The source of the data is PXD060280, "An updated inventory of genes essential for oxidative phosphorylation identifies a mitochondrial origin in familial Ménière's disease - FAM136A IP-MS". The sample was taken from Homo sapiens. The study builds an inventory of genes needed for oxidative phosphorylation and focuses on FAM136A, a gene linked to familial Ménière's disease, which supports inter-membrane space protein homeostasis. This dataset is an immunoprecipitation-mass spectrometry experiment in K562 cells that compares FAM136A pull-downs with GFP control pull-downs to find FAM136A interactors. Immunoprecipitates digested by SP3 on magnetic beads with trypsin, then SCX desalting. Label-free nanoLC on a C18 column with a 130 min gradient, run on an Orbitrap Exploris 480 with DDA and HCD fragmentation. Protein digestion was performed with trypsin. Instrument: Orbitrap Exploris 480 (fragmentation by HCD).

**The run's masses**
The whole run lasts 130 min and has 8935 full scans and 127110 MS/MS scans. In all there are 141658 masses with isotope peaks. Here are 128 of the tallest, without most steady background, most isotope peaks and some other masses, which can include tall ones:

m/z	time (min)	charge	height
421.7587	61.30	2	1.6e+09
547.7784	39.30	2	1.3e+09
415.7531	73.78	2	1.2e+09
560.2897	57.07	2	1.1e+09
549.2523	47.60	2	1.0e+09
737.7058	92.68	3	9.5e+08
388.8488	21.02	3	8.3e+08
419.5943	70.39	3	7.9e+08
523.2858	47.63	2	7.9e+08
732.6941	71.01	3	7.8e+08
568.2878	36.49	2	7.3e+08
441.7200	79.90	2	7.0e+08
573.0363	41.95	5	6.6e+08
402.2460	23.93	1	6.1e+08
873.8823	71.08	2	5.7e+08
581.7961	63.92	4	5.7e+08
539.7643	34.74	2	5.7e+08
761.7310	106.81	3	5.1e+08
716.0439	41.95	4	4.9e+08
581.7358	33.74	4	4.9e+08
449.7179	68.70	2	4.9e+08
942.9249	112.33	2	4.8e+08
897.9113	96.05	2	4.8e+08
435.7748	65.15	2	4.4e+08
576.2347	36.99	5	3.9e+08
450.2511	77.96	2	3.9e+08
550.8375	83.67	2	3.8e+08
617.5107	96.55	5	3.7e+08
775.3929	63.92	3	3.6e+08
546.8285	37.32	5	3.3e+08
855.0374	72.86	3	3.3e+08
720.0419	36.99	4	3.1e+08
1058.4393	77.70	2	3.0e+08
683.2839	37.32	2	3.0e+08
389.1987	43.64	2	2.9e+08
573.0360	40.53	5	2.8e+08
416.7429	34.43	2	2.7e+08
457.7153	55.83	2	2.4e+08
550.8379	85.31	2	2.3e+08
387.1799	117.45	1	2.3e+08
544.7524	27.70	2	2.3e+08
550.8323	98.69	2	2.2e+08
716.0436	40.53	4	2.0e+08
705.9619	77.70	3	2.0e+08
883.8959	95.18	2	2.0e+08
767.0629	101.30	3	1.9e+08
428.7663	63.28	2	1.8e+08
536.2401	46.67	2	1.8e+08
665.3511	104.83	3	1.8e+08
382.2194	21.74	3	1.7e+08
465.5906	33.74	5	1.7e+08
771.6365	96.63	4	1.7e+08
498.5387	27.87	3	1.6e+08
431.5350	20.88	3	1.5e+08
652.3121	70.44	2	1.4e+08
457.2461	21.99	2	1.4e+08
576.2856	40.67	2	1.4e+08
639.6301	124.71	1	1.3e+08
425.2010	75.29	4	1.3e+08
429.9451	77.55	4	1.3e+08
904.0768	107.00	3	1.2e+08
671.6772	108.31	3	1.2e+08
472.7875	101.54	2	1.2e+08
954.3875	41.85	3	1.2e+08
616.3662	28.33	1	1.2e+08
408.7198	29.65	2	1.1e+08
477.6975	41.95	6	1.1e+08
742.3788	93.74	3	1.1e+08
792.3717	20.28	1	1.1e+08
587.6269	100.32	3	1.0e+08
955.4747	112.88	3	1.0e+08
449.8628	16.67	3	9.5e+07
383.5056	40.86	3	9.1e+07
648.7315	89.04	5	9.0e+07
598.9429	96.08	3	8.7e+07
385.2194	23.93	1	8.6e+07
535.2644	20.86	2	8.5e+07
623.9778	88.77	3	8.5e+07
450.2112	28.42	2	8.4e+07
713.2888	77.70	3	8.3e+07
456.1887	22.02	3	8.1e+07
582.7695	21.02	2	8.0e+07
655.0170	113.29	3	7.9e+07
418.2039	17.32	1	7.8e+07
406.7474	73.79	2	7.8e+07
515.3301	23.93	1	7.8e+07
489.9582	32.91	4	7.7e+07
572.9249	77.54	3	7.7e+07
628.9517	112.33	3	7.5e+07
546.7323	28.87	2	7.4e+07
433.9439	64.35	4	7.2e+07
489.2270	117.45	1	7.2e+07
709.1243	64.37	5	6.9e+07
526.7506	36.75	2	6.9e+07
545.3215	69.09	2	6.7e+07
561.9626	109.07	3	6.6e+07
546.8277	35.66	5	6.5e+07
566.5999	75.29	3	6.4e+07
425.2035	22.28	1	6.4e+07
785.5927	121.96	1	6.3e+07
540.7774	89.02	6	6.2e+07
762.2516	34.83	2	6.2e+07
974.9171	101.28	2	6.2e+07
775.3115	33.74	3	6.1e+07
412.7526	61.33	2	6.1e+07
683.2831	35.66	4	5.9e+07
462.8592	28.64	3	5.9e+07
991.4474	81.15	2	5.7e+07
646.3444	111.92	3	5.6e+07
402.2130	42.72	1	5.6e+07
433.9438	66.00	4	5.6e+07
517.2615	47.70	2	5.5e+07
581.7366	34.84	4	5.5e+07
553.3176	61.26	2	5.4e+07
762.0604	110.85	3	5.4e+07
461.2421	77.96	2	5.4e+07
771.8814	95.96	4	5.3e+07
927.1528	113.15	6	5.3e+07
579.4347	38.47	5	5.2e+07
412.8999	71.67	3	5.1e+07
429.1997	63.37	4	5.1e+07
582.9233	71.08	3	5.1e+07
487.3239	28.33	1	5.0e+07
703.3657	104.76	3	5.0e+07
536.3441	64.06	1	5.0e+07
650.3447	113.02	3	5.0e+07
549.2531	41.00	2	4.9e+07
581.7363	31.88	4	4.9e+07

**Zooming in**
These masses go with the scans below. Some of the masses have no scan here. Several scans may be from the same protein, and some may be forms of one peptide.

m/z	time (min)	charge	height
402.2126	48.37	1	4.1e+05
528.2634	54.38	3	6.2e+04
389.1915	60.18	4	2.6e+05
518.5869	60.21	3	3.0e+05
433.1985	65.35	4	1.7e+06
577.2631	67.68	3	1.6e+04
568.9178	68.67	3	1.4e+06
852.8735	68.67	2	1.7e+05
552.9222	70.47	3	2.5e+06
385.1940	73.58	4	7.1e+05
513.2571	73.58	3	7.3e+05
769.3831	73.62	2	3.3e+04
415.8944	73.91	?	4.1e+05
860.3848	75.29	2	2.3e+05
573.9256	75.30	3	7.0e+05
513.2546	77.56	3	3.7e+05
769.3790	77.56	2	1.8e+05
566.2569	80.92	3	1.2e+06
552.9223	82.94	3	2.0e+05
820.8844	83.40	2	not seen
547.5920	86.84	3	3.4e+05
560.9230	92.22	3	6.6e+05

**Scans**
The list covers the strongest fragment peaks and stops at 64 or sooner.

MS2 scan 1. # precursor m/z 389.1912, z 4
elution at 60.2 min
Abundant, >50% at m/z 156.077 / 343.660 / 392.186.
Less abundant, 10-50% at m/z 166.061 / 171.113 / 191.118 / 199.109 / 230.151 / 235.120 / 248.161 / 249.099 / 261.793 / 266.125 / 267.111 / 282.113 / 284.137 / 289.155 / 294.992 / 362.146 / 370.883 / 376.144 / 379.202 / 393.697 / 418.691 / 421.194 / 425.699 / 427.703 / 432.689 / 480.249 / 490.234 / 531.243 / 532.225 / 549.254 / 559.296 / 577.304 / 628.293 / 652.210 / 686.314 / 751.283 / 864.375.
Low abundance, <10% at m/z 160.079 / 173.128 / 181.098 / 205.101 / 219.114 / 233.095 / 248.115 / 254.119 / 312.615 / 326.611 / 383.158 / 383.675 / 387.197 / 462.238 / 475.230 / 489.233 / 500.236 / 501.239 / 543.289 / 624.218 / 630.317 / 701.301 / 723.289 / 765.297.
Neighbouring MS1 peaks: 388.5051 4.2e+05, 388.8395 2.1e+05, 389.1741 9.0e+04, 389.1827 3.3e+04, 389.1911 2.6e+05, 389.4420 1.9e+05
Likeliest peptide: VDDHM[+15.9949]HLIPTMTK, firm, 98%
What each peak is:
y2: 248.16
b6++: 376.14
y5: 577.30
b6: 751.28
y3: 379.20
y5-H2O: 559.30
b7++: 432.69
y5++: 289.16
y4: 480.25
y2-H2O: 230.15
b7: 864.38
a6: 723.29
y3-H2O++: 181.10
y4-H2O: 462.24
b8++: 489.23

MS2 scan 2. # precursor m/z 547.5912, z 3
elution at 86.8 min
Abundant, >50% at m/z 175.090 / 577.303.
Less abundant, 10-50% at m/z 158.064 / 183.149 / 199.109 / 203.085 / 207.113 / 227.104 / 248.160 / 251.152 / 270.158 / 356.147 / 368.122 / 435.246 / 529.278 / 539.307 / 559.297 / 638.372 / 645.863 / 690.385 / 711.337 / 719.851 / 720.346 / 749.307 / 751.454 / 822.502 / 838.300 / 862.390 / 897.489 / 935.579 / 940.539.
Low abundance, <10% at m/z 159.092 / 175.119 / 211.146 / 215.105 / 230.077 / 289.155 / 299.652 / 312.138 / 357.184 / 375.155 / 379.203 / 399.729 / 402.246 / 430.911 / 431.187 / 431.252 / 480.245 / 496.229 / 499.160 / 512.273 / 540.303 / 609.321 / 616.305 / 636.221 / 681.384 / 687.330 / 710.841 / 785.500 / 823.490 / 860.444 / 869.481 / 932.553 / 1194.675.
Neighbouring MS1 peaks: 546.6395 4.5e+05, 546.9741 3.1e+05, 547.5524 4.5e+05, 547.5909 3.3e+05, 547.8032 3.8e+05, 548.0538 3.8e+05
Compared with scan 1, this peptide measures about 87.02 Da heavier. Shared peaks include that scan's y2, y3, y4, y5 and y5++. Moved by the same mass: scan 1's b6 to 838.30 (b7 here).
Likeliest peptide: CVDDHMHLIPTMTK, firm, 99%
What each peak is:
a2: 175.09
y5: 577.30
y2: 248.16
y12++: 719.85
internal DDH: 368.12
y6: 690.39
y8: 940.54
y12-NH3++: 711.34
b7: 838.30
b2: 203.09
y5-H2O: 559.30
y7++: 402.25
y4: 480.25
internal DDHM: 499.16
y3: 379.20
y5++: 289.16
y12-H2O++: 710.84

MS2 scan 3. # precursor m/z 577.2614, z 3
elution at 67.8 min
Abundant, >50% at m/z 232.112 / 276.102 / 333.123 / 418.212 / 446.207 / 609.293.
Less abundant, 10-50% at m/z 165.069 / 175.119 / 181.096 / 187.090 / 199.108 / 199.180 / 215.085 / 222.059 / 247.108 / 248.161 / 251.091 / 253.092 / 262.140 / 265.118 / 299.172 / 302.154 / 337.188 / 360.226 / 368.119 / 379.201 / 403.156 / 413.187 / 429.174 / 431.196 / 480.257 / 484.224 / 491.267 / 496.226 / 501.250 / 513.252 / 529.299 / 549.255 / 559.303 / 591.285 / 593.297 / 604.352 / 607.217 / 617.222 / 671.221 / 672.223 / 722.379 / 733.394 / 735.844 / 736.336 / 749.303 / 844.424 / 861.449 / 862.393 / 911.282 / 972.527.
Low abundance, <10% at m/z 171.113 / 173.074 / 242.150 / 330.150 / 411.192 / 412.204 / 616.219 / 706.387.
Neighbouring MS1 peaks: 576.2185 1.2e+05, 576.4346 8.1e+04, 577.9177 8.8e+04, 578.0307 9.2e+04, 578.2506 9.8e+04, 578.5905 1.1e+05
Likeliest peptide: C[+57.0215]VDDHMHLIPTM[+31.9898]TK, speculative, 35%
What each peak is:
y5: 609.29
a2: 232.11
y2: 248.16
y12++: 735.84
y5-H2O: 591.29
y6: 722.38
y8: 972.53
y3: 411.19

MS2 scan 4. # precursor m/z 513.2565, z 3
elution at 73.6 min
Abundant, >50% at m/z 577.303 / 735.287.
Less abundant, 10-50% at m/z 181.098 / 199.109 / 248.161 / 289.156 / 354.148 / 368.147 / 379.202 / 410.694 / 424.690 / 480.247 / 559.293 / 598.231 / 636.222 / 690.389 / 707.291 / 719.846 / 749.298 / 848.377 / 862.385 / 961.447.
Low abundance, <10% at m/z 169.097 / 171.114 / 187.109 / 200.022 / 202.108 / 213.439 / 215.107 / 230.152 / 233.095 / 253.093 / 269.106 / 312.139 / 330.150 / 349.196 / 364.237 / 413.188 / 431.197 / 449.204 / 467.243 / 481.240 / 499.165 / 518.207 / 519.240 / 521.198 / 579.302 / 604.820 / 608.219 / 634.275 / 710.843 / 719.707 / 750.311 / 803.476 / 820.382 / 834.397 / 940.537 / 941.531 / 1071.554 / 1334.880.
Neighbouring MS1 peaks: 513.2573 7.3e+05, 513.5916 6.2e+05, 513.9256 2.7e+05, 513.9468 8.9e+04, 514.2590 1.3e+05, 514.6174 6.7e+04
Compared with scan 1, this peptide measures about 15.99 Da lighter. The peaks in common include scan 1's y2, y3, y4, y5 and y5++. Moved by the same mass, divided by the ion's charge: scan 1's b6 to 735.29, b6++ to 368.15, b7 to 848.38, b7++ to 424.69, b8++ to 481.24.
Likeliest peptide: VDDHMHLIPTMTK, firm, 99%
What each peak is:
y5: 577.30
b6: 735.29
b7: 848.38
y2: 248.16
y12++: 719.85
y5++: 289.16
b6++: 368.15
b7++: 424.69
a6: 707.29
y4: 480.25
y3: 379.20
y5-H2O: 559.29
y6: 690.39
b5: 598.23
y3-H2O++: 181.10
internal PT: 199.11
b8: 961.45
internal PTMT: 431.20
a7: 820.38
y12-H2O++: 710.84
internal PTM-H2O: 312.14
a2: 187.11
b8++: 481.24
internal DDHM: 499.17
y2-H2O: 230.15
y7: 803.48
y8: 940.54
y10++: 604.82
internal PT-CO: 171.11
internal PTM: 330.15
internal HLI: 364.24
internal HM: 269.11
internal DH: 253.09
internal TM: 233.10

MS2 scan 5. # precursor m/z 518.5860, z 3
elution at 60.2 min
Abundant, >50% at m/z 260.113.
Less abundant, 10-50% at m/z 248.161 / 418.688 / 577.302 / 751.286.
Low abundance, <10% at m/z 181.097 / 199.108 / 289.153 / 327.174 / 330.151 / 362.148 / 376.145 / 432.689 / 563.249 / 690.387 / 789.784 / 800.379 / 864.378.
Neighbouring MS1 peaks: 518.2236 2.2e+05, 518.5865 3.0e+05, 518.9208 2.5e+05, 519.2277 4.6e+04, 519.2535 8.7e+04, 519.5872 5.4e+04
The same neutral mass as scan 1, in a different charge state and at about the same time. The peaks in common include that scan's b6, b6++, b7, b7++, y2, y5 and y5++.
Likeliest peptide: VDDHM[+15.9949]HLIPTMTK, fair, 80%
What each peak is:
y5: 577.30
b6: 751.29
y2: 248.16
b7++: 432.69
internal PT: 199.11
y6: 690.39
y3-H2O++: 181.10
b7: 864.38
y5++: 289.15
b6++: 376.15
internal PTM: 330.15

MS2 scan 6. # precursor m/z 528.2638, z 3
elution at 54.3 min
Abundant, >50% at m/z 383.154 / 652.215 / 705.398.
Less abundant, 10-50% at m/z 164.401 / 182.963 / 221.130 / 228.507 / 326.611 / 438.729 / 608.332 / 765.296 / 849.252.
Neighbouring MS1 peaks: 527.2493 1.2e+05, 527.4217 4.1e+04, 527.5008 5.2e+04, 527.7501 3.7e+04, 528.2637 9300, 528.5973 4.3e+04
Likeliest peptide: DDHM[+15.9949]HLIPTMTKK, good, 85%
What each peak is:
y6: 705.40
b5: 652.22
b6++: 383.15
b6: 765.30
b5++: 326.61

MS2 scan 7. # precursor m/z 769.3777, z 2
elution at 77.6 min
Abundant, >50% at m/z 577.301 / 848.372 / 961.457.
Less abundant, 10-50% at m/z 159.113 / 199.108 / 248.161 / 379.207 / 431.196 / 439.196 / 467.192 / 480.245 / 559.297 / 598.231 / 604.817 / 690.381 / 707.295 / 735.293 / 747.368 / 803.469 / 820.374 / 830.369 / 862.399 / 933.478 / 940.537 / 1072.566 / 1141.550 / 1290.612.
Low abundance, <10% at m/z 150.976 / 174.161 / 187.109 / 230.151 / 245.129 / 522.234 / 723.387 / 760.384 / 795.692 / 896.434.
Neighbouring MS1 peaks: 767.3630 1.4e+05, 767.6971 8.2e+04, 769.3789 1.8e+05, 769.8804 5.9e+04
Same neutral mass as scan 4, in a different charge state, but 4 min later. The peaks in common include that scan's y2, y3, y4, y5, y6, y7, y8 and y10++.
Likeliest peptide: VDDHMHLIPTMTK, firm, 99%
What each peak is:
y5: 577.30
b8: 961.46
b7: 848.37
y2: 248.16
y8: 940.54
b5: 598.23
b6: 735.29
a4: 439.20
internal PT: 199.11
y6: 690.38
b4: 467.19
y5-H2O: 559.30
b11: 1290.61
a7: 820.37
a6: 707.30
b10-H2O: 1141.55
y10++: 604.82
y7: 803.47
b7-H2O: 830.37
y4: 480.25
y3: 379.21
internal PTMT: 431.20
precursor-H2O++: 760.38
a2: 187.11
y2-H2O: 230.15

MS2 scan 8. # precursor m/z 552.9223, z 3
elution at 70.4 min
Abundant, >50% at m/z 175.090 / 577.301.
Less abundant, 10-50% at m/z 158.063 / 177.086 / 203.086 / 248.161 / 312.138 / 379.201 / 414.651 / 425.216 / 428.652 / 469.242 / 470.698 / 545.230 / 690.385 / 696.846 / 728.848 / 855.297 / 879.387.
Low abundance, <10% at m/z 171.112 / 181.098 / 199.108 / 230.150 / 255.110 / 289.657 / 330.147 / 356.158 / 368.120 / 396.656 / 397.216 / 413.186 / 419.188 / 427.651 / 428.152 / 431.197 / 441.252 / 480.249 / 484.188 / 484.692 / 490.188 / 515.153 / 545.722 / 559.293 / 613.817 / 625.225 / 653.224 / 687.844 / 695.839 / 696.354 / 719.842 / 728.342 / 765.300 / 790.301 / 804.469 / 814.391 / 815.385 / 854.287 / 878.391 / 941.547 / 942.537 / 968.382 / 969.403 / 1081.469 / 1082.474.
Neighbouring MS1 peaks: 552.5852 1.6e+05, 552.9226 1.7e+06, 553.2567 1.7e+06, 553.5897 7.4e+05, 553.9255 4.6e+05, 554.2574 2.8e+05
Compared with scan 2, this peptide measures about 15.99 Da heavier. Recurring here: scan 2's b2, y2, y3, y4, y5 and y6. Shifted by that mass: that scan's b7 to 854.29.
Likeliest peptide: CVDDHM[+15.9949]HLIPTMTK, firm, 98%
What each peak is:
a2: 175.09
y5: 577.30
y2: 248.16
b2: 203.09
y6: 690.39
y3: 379.20
internal PTM-H2O: 312.14
b7: 854.29
y5-H2O: 559.29
b7++: 427.65
y4: 480.25
internal DDH: 368.12
y3-H2O++: 181.10
y2-H2O: 230.15
internal PTM: 330.15
internal PTMT: 431.20
b8++: 484.19
internal DDHM[+15.9949]: 515.15

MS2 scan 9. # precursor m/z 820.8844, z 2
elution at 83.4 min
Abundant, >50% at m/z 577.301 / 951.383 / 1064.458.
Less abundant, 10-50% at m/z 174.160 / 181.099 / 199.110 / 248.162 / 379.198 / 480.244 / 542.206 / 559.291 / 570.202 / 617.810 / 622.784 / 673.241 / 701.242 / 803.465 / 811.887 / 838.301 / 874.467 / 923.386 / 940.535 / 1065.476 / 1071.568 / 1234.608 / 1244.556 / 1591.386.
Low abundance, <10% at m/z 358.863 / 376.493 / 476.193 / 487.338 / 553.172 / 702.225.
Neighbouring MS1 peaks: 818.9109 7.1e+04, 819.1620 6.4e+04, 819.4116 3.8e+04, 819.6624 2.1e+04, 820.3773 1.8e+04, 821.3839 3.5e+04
The same neutral mass as scan 2, at another charge, but 3 min earlier. Shared peaks include that scan's b7, y2, y3, y4, y5 and y8.
Likeliest peptide: CVDDHMHLIPTMTK, firm, 99%
What each peak is:
y5: 577.30
b9: 1064.46
b8: 951.38
y2: 248.16
b5: 570.20
b7: 838.30
b6: 701.24
a5: 542.21
y8: 940.54
y3: 379.20
y5-H2O: 559.29
internal PT-H2O: 181.10
y9: 1071.57
b11-H2O++: 622.78
y4: 480.24
y7: 803.47
precursor-H2O++: 811.89
internal PT: 199.11
b11-H2O: 1244.56
a8: 923.39
a6: 673.24
b8++: 476.19

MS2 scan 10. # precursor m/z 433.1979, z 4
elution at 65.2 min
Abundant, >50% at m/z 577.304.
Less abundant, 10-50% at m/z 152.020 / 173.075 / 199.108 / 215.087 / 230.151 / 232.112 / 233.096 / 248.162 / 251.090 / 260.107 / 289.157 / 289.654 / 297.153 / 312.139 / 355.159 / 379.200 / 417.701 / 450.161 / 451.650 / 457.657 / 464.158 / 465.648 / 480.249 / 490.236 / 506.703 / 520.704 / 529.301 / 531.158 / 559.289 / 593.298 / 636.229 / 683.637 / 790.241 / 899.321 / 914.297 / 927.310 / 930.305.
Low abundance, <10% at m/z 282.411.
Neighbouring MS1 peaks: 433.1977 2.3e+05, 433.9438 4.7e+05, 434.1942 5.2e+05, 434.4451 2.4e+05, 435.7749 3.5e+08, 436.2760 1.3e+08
Relative to scan 9, the neutral mass is about 89.01 Da heavier. Shared peaks include that scan's y2, y3, y4 and y5. Moved by the same mass, divided by the ion's charge: scan 9's b6 to 790.24, b7 to 927.31, b8++ to 520.70.
Likeliest peptide: C[+57.0215]VDDHM[+31.9898]HLIPTMTK, fair, 80%
What each peak is:
y5: 577.30
y5++: 289.16
b7++: 464.16
y2: 248.16
y4: 480.25
a2: 232.11
b7: 927.31
internal PT: 199.11
y5-H2O: 559.29
b8++: 520.70
y3: 379.20
internal TM-H2O: 215.09
internal TM: 233.10
y2-H2O: 230.15
b2: 260.11
b6: 790.24

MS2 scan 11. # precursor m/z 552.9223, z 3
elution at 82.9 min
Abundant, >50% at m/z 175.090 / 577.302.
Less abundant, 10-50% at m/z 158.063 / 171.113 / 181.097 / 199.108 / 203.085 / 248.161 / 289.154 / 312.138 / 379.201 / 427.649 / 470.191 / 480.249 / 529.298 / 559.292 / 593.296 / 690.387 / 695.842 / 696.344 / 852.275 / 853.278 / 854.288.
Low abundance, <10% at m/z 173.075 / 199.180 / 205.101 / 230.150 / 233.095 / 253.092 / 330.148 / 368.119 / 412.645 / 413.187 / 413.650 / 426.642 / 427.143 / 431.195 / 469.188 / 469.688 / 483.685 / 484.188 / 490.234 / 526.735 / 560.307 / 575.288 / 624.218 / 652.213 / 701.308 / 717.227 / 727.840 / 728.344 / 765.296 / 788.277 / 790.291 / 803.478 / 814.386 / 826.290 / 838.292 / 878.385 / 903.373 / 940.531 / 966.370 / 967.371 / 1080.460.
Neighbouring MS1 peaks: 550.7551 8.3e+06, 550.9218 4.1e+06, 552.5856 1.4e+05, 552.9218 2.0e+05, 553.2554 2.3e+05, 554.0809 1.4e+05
Same precursor as scan 8, but 13 min later. Recurring here: scan 8's b7, b7++, b8++, y2, y3, y4, y5 and y6.
Likeliest peptide: CVDDHM[+15.9949]HLIPTMTK, firm, 99%
What each peak is:
y5: 577.30
a2: 175.09
y2: 248.16
b7: 854.29
internal PT: 199.11
y3: 379.20
y3-H2O++: 181.10
y5++: 289.15
y6: 690.39
y5-H2O: 559.29
y4: 480.25
b7++: 427.65
y12-CH4SO++ iso1: 696.34
y12-CH4SO++: 695.84
internal PTM-H2O: 312.14
internal PT-CO: 171.11
b2: 203.09
internal PTMT: 431.20
y2-H2O: 230.15
y12++ iso1: 728.34
y12++: 727.84
internal DDH: 368.12
b8++: 484.19
internal PTM: 330.15
y8: 940.53
b8: 967.37
b7-CH4SO: 790.29
y7: 803.48
b9: 1080.46
b6: 717.23
b8-CH4SO: 903.37
internal TM: 233.10
internal TM-CO: 205.10
internal DH: 253.09

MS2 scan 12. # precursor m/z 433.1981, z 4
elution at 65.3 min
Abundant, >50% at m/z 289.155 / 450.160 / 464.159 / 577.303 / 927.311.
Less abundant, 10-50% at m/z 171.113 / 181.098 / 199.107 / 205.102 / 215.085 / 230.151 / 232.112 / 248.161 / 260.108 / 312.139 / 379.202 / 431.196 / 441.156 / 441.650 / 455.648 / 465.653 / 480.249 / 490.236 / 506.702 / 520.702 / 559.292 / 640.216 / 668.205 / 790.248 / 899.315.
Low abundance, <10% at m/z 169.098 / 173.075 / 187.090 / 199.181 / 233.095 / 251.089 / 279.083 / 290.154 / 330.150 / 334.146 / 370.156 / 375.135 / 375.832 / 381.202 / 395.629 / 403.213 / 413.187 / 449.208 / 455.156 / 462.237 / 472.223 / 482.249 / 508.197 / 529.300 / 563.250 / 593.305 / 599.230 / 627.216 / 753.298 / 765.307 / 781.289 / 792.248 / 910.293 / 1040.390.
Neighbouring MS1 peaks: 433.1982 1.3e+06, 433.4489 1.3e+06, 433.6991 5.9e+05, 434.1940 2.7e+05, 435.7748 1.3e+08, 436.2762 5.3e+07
Against scan 9, this peptide measures about 89.01 Da heavier. Recurring here: that scan's y2, y3, y4 and y5. Shifted by that mass, divided by the ion's charge: that scan's b6 to 790.25, b7 to 927.31, b8 to 1040.39, b8++ to 520.70.
Likeliest peptide: C[+57.0215]VDDHM[+31.9898]HLIPTMTK, good, 85%
What each peak is:
y5: 577.30
b7++: 464.16
b7: 927.31
y5++: 289.16
a2: 232.11
y2: 248.16
y4: 480.25
y3: 379.20
y3-H2O++: 181.10
internal PT: 199.11
b6: 790.25
b8++: 520.70
y5-H2O: 559.29
internal PT-CO: 171.11
internal TM-H2O: 215.09
a7: 899.32
internal PTM-H2O: 312.14
y2-H2O: 230.15
b2: 260.11
internal TM-CO: 205.10
internal PTMT: 431.20
internal PTM: 330.15
y4-H2O: 462.24
b5: 627.22
internal TM: 233.10
b6++: 395.63
b8: 1040.39
internal TMT: 334.15
b7-H2O++: 455.16
b3: 375.14

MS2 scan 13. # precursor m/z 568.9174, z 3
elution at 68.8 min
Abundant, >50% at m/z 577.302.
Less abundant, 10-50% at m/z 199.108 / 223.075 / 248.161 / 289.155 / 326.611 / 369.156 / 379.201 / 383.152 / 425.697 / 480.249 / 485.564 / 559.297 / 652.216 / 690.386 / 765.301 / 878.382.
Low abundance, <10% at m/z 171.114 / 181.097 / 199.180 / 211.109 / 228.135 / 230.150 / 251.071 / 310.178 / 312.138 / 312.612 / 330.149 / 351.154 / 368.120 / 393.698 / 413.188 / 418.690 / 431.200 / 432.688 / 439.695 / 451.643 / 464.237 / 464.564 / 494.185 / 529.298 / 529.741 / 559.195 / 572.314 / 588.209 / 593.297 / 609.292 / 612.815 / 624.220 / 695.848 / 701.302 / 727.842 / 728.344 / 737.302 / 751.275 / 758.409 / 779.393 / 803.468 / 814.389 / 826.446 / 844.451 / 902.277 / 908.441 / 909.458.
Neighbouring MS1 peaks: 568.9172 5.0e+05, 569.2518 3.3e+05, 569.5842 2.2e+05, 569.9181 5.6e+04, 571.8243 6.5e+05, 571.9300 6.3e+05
Compared with scan 8, this peptide measures about 47.99 Da heavier. Shared peaks include scan 8's y2, y3, y4, y5 and y6. Shifted by that mass, divided by the ion's charge: that scan's b2 to 251.07, b7 to 902.28, b7++ to 451.64.
Likeliest peptide: C[+47.9847]VDDHM[+15.9949]HLIPTMTK, good, 85%
What each peak is:
y5: 577.30
a2: 223.08
y2: 248.16
y6: 690.39
y5++: 289.16
y12+++: 485.56
y3: 379.20
y4: 480.25
internal PT: 199.11
y5-H2O: 559.30
y3-H2O++: 181.10
y12++ iso1: 728.34
internal PTMT: 431.20
y12-CH4SO++: 695.85
b7: 902.28
b7++: 451.64
internal PTM-H2O: 312.14
y12++: 727.84
b2: 251.07
y2-H2O: 230.15
internal PTM: 330.15
y7: 803.47
internal DDH: 368.12
internal PT-CO: 171.11
y10++: 612.82

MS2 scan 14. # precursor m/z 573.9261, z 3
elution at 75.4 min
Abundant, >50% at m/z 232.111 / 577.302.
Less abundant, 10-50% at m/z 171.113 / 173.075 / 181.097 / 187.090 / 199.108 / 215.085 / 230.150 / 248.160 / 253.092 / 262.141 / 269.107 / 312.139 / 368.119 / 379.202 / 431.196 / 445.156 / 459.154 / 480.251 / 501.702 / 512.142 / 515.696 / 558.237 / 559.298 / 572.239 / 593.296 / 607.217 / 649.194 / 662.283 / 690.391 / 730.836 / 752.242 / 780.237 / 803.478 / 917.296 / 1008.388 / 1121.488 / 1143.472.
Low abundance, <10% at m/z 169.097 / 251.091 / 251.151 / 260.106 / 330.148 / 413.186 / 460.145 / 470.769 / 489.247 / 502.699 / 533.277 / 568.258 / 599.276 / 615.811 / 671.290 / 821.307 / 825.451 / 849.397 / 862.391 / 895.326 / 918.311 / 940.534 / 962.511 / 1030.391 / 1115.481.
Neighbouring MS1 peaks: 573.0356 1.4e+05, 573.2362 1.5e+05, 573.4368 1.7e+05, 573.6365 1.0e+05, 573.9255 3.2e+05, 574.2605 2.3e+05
Compared with scan 9, this peptide measures about 79.00 Da heavier. Shared peaks include that scan's y2, y3, y4, y5, y7 and y8. Shifted by that mass, divided by the ion's charge: that scan's b5 to 649.19, b6 to 780.24, b7 to 917.30, b8 to 1030.39, b8++ to 515.70.
Likeliest peptide: C[+57.0215]VDDHMHLIPTMTK with a sodium ion in place of a proton (+21.982 Da) (unlocalised), good, 90%
What each peak is:
y5: 577.30
a2: 232.11
b7++: 459.15
y2: 248.16
b6: 780.24
b8++: 515.70
y6: 690.39
b5: 649.19
internal PT: 199.11
b4: 512.14
b9++: 572.24
y3: 379.20
a6: 752.24
y7: 803.48
y3-H2O++: 181.10
b7: 917.30
y12++: 730.84
y2-H2O: 230.15
y5-H2O: 559.30
b11-H2O++: 662.28
b9: 1143.47
internal DH: 253.09
internal PT-CO: 171.11
internal PTMT: 431.20
y4: 480.25
internal HM: 269.11
internal PTM-H2O: 312.14
internal PTM: 330.15
b2: 260.11
internal HL: 251.15
b8: 1030.39
b11++: 671.29
y8: 940.53
y8++: 470.77
precursor-NH3+++: 568.26
a9: 1115.48

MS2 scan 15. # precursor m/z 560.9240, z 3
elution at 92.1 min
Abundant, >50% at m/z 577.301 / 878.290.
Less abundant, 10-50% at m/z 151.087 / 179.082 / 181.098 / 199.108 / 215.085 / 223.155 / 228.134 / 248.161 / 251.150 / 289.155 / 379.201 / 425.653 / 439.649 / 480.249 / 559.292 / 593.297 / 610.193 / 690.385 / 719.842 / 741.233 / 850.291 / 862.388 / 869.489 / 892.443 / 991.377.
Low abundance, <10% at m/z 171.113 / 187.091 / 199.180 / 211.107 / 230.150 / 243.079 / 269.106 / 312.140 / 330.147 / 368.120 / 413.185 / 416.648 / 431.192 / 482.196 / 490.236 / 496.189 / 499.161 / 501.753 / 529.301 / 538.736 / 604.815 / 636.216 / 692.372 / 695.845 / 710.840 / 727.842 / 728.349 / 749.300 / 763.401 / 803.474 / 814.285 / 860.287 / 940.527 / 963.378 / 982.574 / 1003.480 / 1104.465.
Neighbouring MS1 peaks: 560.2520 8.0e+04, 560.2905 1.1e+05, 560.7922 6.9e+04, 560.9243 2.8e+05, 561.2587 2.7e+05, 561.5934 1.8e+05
Against scan 9, this peptide measures about 40.00 Da heavier. Shared peaks include that scan's y2, y3, y4, y5, y7 and y8. Shifted by that mass, divided by the ion's charge: scan 9's b5 to 610.19, b6 to 741.23, b7 to 878.29, b8 to 991.38, b8++ to 496.19.
Likeliest peptide: C[+39.9949]VDDHMHLIPTMTK, fair, 75%
What each peak is:
y5: 577.30
b7: 878.29
a2: 215.09
b7++: 439.65
y2: 248.16
y12++: 719.84
b8: 991.38
y6: 690.39
b5: 610.19
y3: 379.20
internal HL-CO: 223.16
b6: 741.23
y5++: 289.16
internal HL: 251.15
internal PT: 199.11
y5-H2O: 559.29
y4: 480.25
y3-H2O++: 181.10
a7: 850.29
b8++: 496.19
b9: 1104.47
internal DDH: 368.12
internal PT-CO: 171.11
y8: 940.53
internal PTM-H2O: 312.14
y7: 803.47
y2-H2O: 230.15
internal PTM: 330.15
b2: 243.08
y10++: 604.82
a8: 963.38
internal HM: 269.11
internal DDHM: 499.16
y12-H2O++: 710.84
b7-H2O: 860.29

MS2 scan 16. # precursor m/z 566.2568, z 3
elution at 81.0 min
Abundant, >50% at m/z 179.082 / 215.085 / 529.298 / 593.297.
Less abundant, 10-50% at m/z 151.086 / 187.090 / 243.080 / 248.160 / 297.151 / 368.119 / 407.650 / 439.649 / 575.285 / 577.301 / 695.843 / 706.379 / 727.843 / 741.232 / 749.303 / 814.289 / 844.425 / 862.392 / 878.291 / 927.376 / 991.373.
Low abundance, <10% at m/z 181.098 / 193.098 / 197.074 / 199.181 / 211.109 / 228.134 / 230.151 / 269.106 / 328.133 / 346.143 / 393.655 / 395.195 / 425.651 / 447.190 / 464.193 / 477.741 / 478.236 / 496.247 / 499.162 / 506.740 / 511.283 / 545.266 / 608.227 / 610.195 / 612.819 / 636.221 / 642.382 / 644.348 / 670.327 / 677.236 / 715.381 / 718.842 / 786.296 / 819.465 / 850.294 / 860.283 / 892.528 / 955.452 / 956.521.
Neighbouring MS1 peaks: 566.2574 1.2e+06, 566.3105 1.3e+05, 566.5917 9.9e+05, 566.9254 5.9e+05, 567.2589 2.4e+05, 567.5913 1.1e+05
Compared with scan 13, this peptide measures about 7.98 Da lighter. The peaks in common include that scan's y2, y10++ and y12++.
Likeliest peptide: C[+39.9949]VDDHMHLIPTM[+15.9949]TK, fair, 75%
What each peak is:
y5: 593.30
a2: 215.09
y5-CH4SO: 529.30
b7: 878.29
y12++: 727.84
y12-CH4SO++: 695.84
y5++: 297.15
b7++: 439.65
y6: 706.38
y5-H2O: 575.29
internal DDH: 368.12
b8: 991.37
b6: 741.23
y2: 248.16
b2: 243.08
y6-CH4SO: 642.38
y8: 956.52
y3: 395.20
internal DDHM: 499.16
b5: 610.20
a7: 850.29
y4: 496.25
y12-H2O++: 718.84
internal PTM[+15.9949]: 346.14
y10++: 612.82
y8-CH4SO: 892.53
internal HM: 269.11
y7: 819.47
b7-H2O: 860.28
internal PTM[+15.9949]-H2O: 328.13
y4-H2O: 478.24
y11++: 670.33
internal PTM[+15.9949]T: 447.19
y2-H2O: 230.15

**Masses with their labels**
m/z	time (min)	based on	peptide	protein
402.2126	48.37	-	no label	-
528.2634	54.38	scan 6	DDHM[+15.9949]HLIPTMTKK	FAM136A
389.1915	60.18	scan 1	VDDHM[+15.9949]HLIPTMTK	FAM136A
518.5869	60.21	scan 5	VDDHM[+15.9949]HLIPTMTK (uncertain)	FAM136A, if the peptide is right
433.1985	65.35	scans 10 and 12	C[+57.0215]VDDHM[+31.9898]HLIPTMTK	FAM136A
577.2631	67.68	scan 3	C[+57.0215]VDDHMHLIPTM[+31.9898]TK (only a guess)	FAM136A, if the peptide is right
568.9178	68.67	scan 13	C[+47.9847]VDDHM[+15.9949]HLIPTMTK	FAM136A
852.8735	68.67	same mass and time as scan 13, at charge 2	C[+47.9847]VDDHM[+15.9949]HLIPTMTK	FAM136A
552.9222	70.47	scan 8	CVDDHM[+15.9949]HLIPTMTK	FAM136A
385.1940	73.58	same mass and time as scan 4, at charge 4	VDDHMHLIPTMTK	FAM136A
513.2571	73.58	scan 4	VDDHMHLIPTMTK	FAM136A
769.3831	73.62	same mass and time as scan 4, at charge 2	VDDHMHLIPTMTK	FAM136A
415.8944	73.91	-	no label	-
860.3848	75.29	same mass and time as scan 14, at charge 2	C[+57.0215]VDDHMHLIPTMTK with a sodium ion in place of a proton (+21.982 Da) (unlocalised)	FAM136A
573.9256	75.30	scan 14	C[+57.0215]VDDHMHLIPTMTK with a sodium ion in place of a proton (+21.982 Da) (unlocalised)	FAM136A
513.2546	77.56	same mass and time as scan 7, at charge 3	VDDHMHLIPTMTK	FAM136A
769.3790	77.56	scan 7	VDDHMHLIPTMTK	FAM136A
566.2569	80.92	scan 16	C[+39.9949]VDDHMHLIPTM[+15.9949]TK (uncertain)	FAM136A, if the peptide is right
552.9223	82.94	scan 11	CVDDHM[+15.9949]HLIPTMTK	FAM136A
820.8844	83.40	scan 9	CVDDHMHLIPTMTK	FAM136A
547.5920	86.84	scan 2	CVDDHMHLIPTMTK	FAM136A
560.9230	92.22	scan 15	C[+39.9949]VDDHMHLIPTMTK (uncertain)	FAM136A, if the peptide is right

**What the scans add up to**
- Scans 1, 2, 4, 6, 7, 8, 9, 11, 12, 13 and 14: 3 peptides of Protein FAM136A (FAM136A, Q96C01). These scans cover residues 114-128 of its 138 residues. Scans 3, 5, 10, 15 and 16 may belong here too.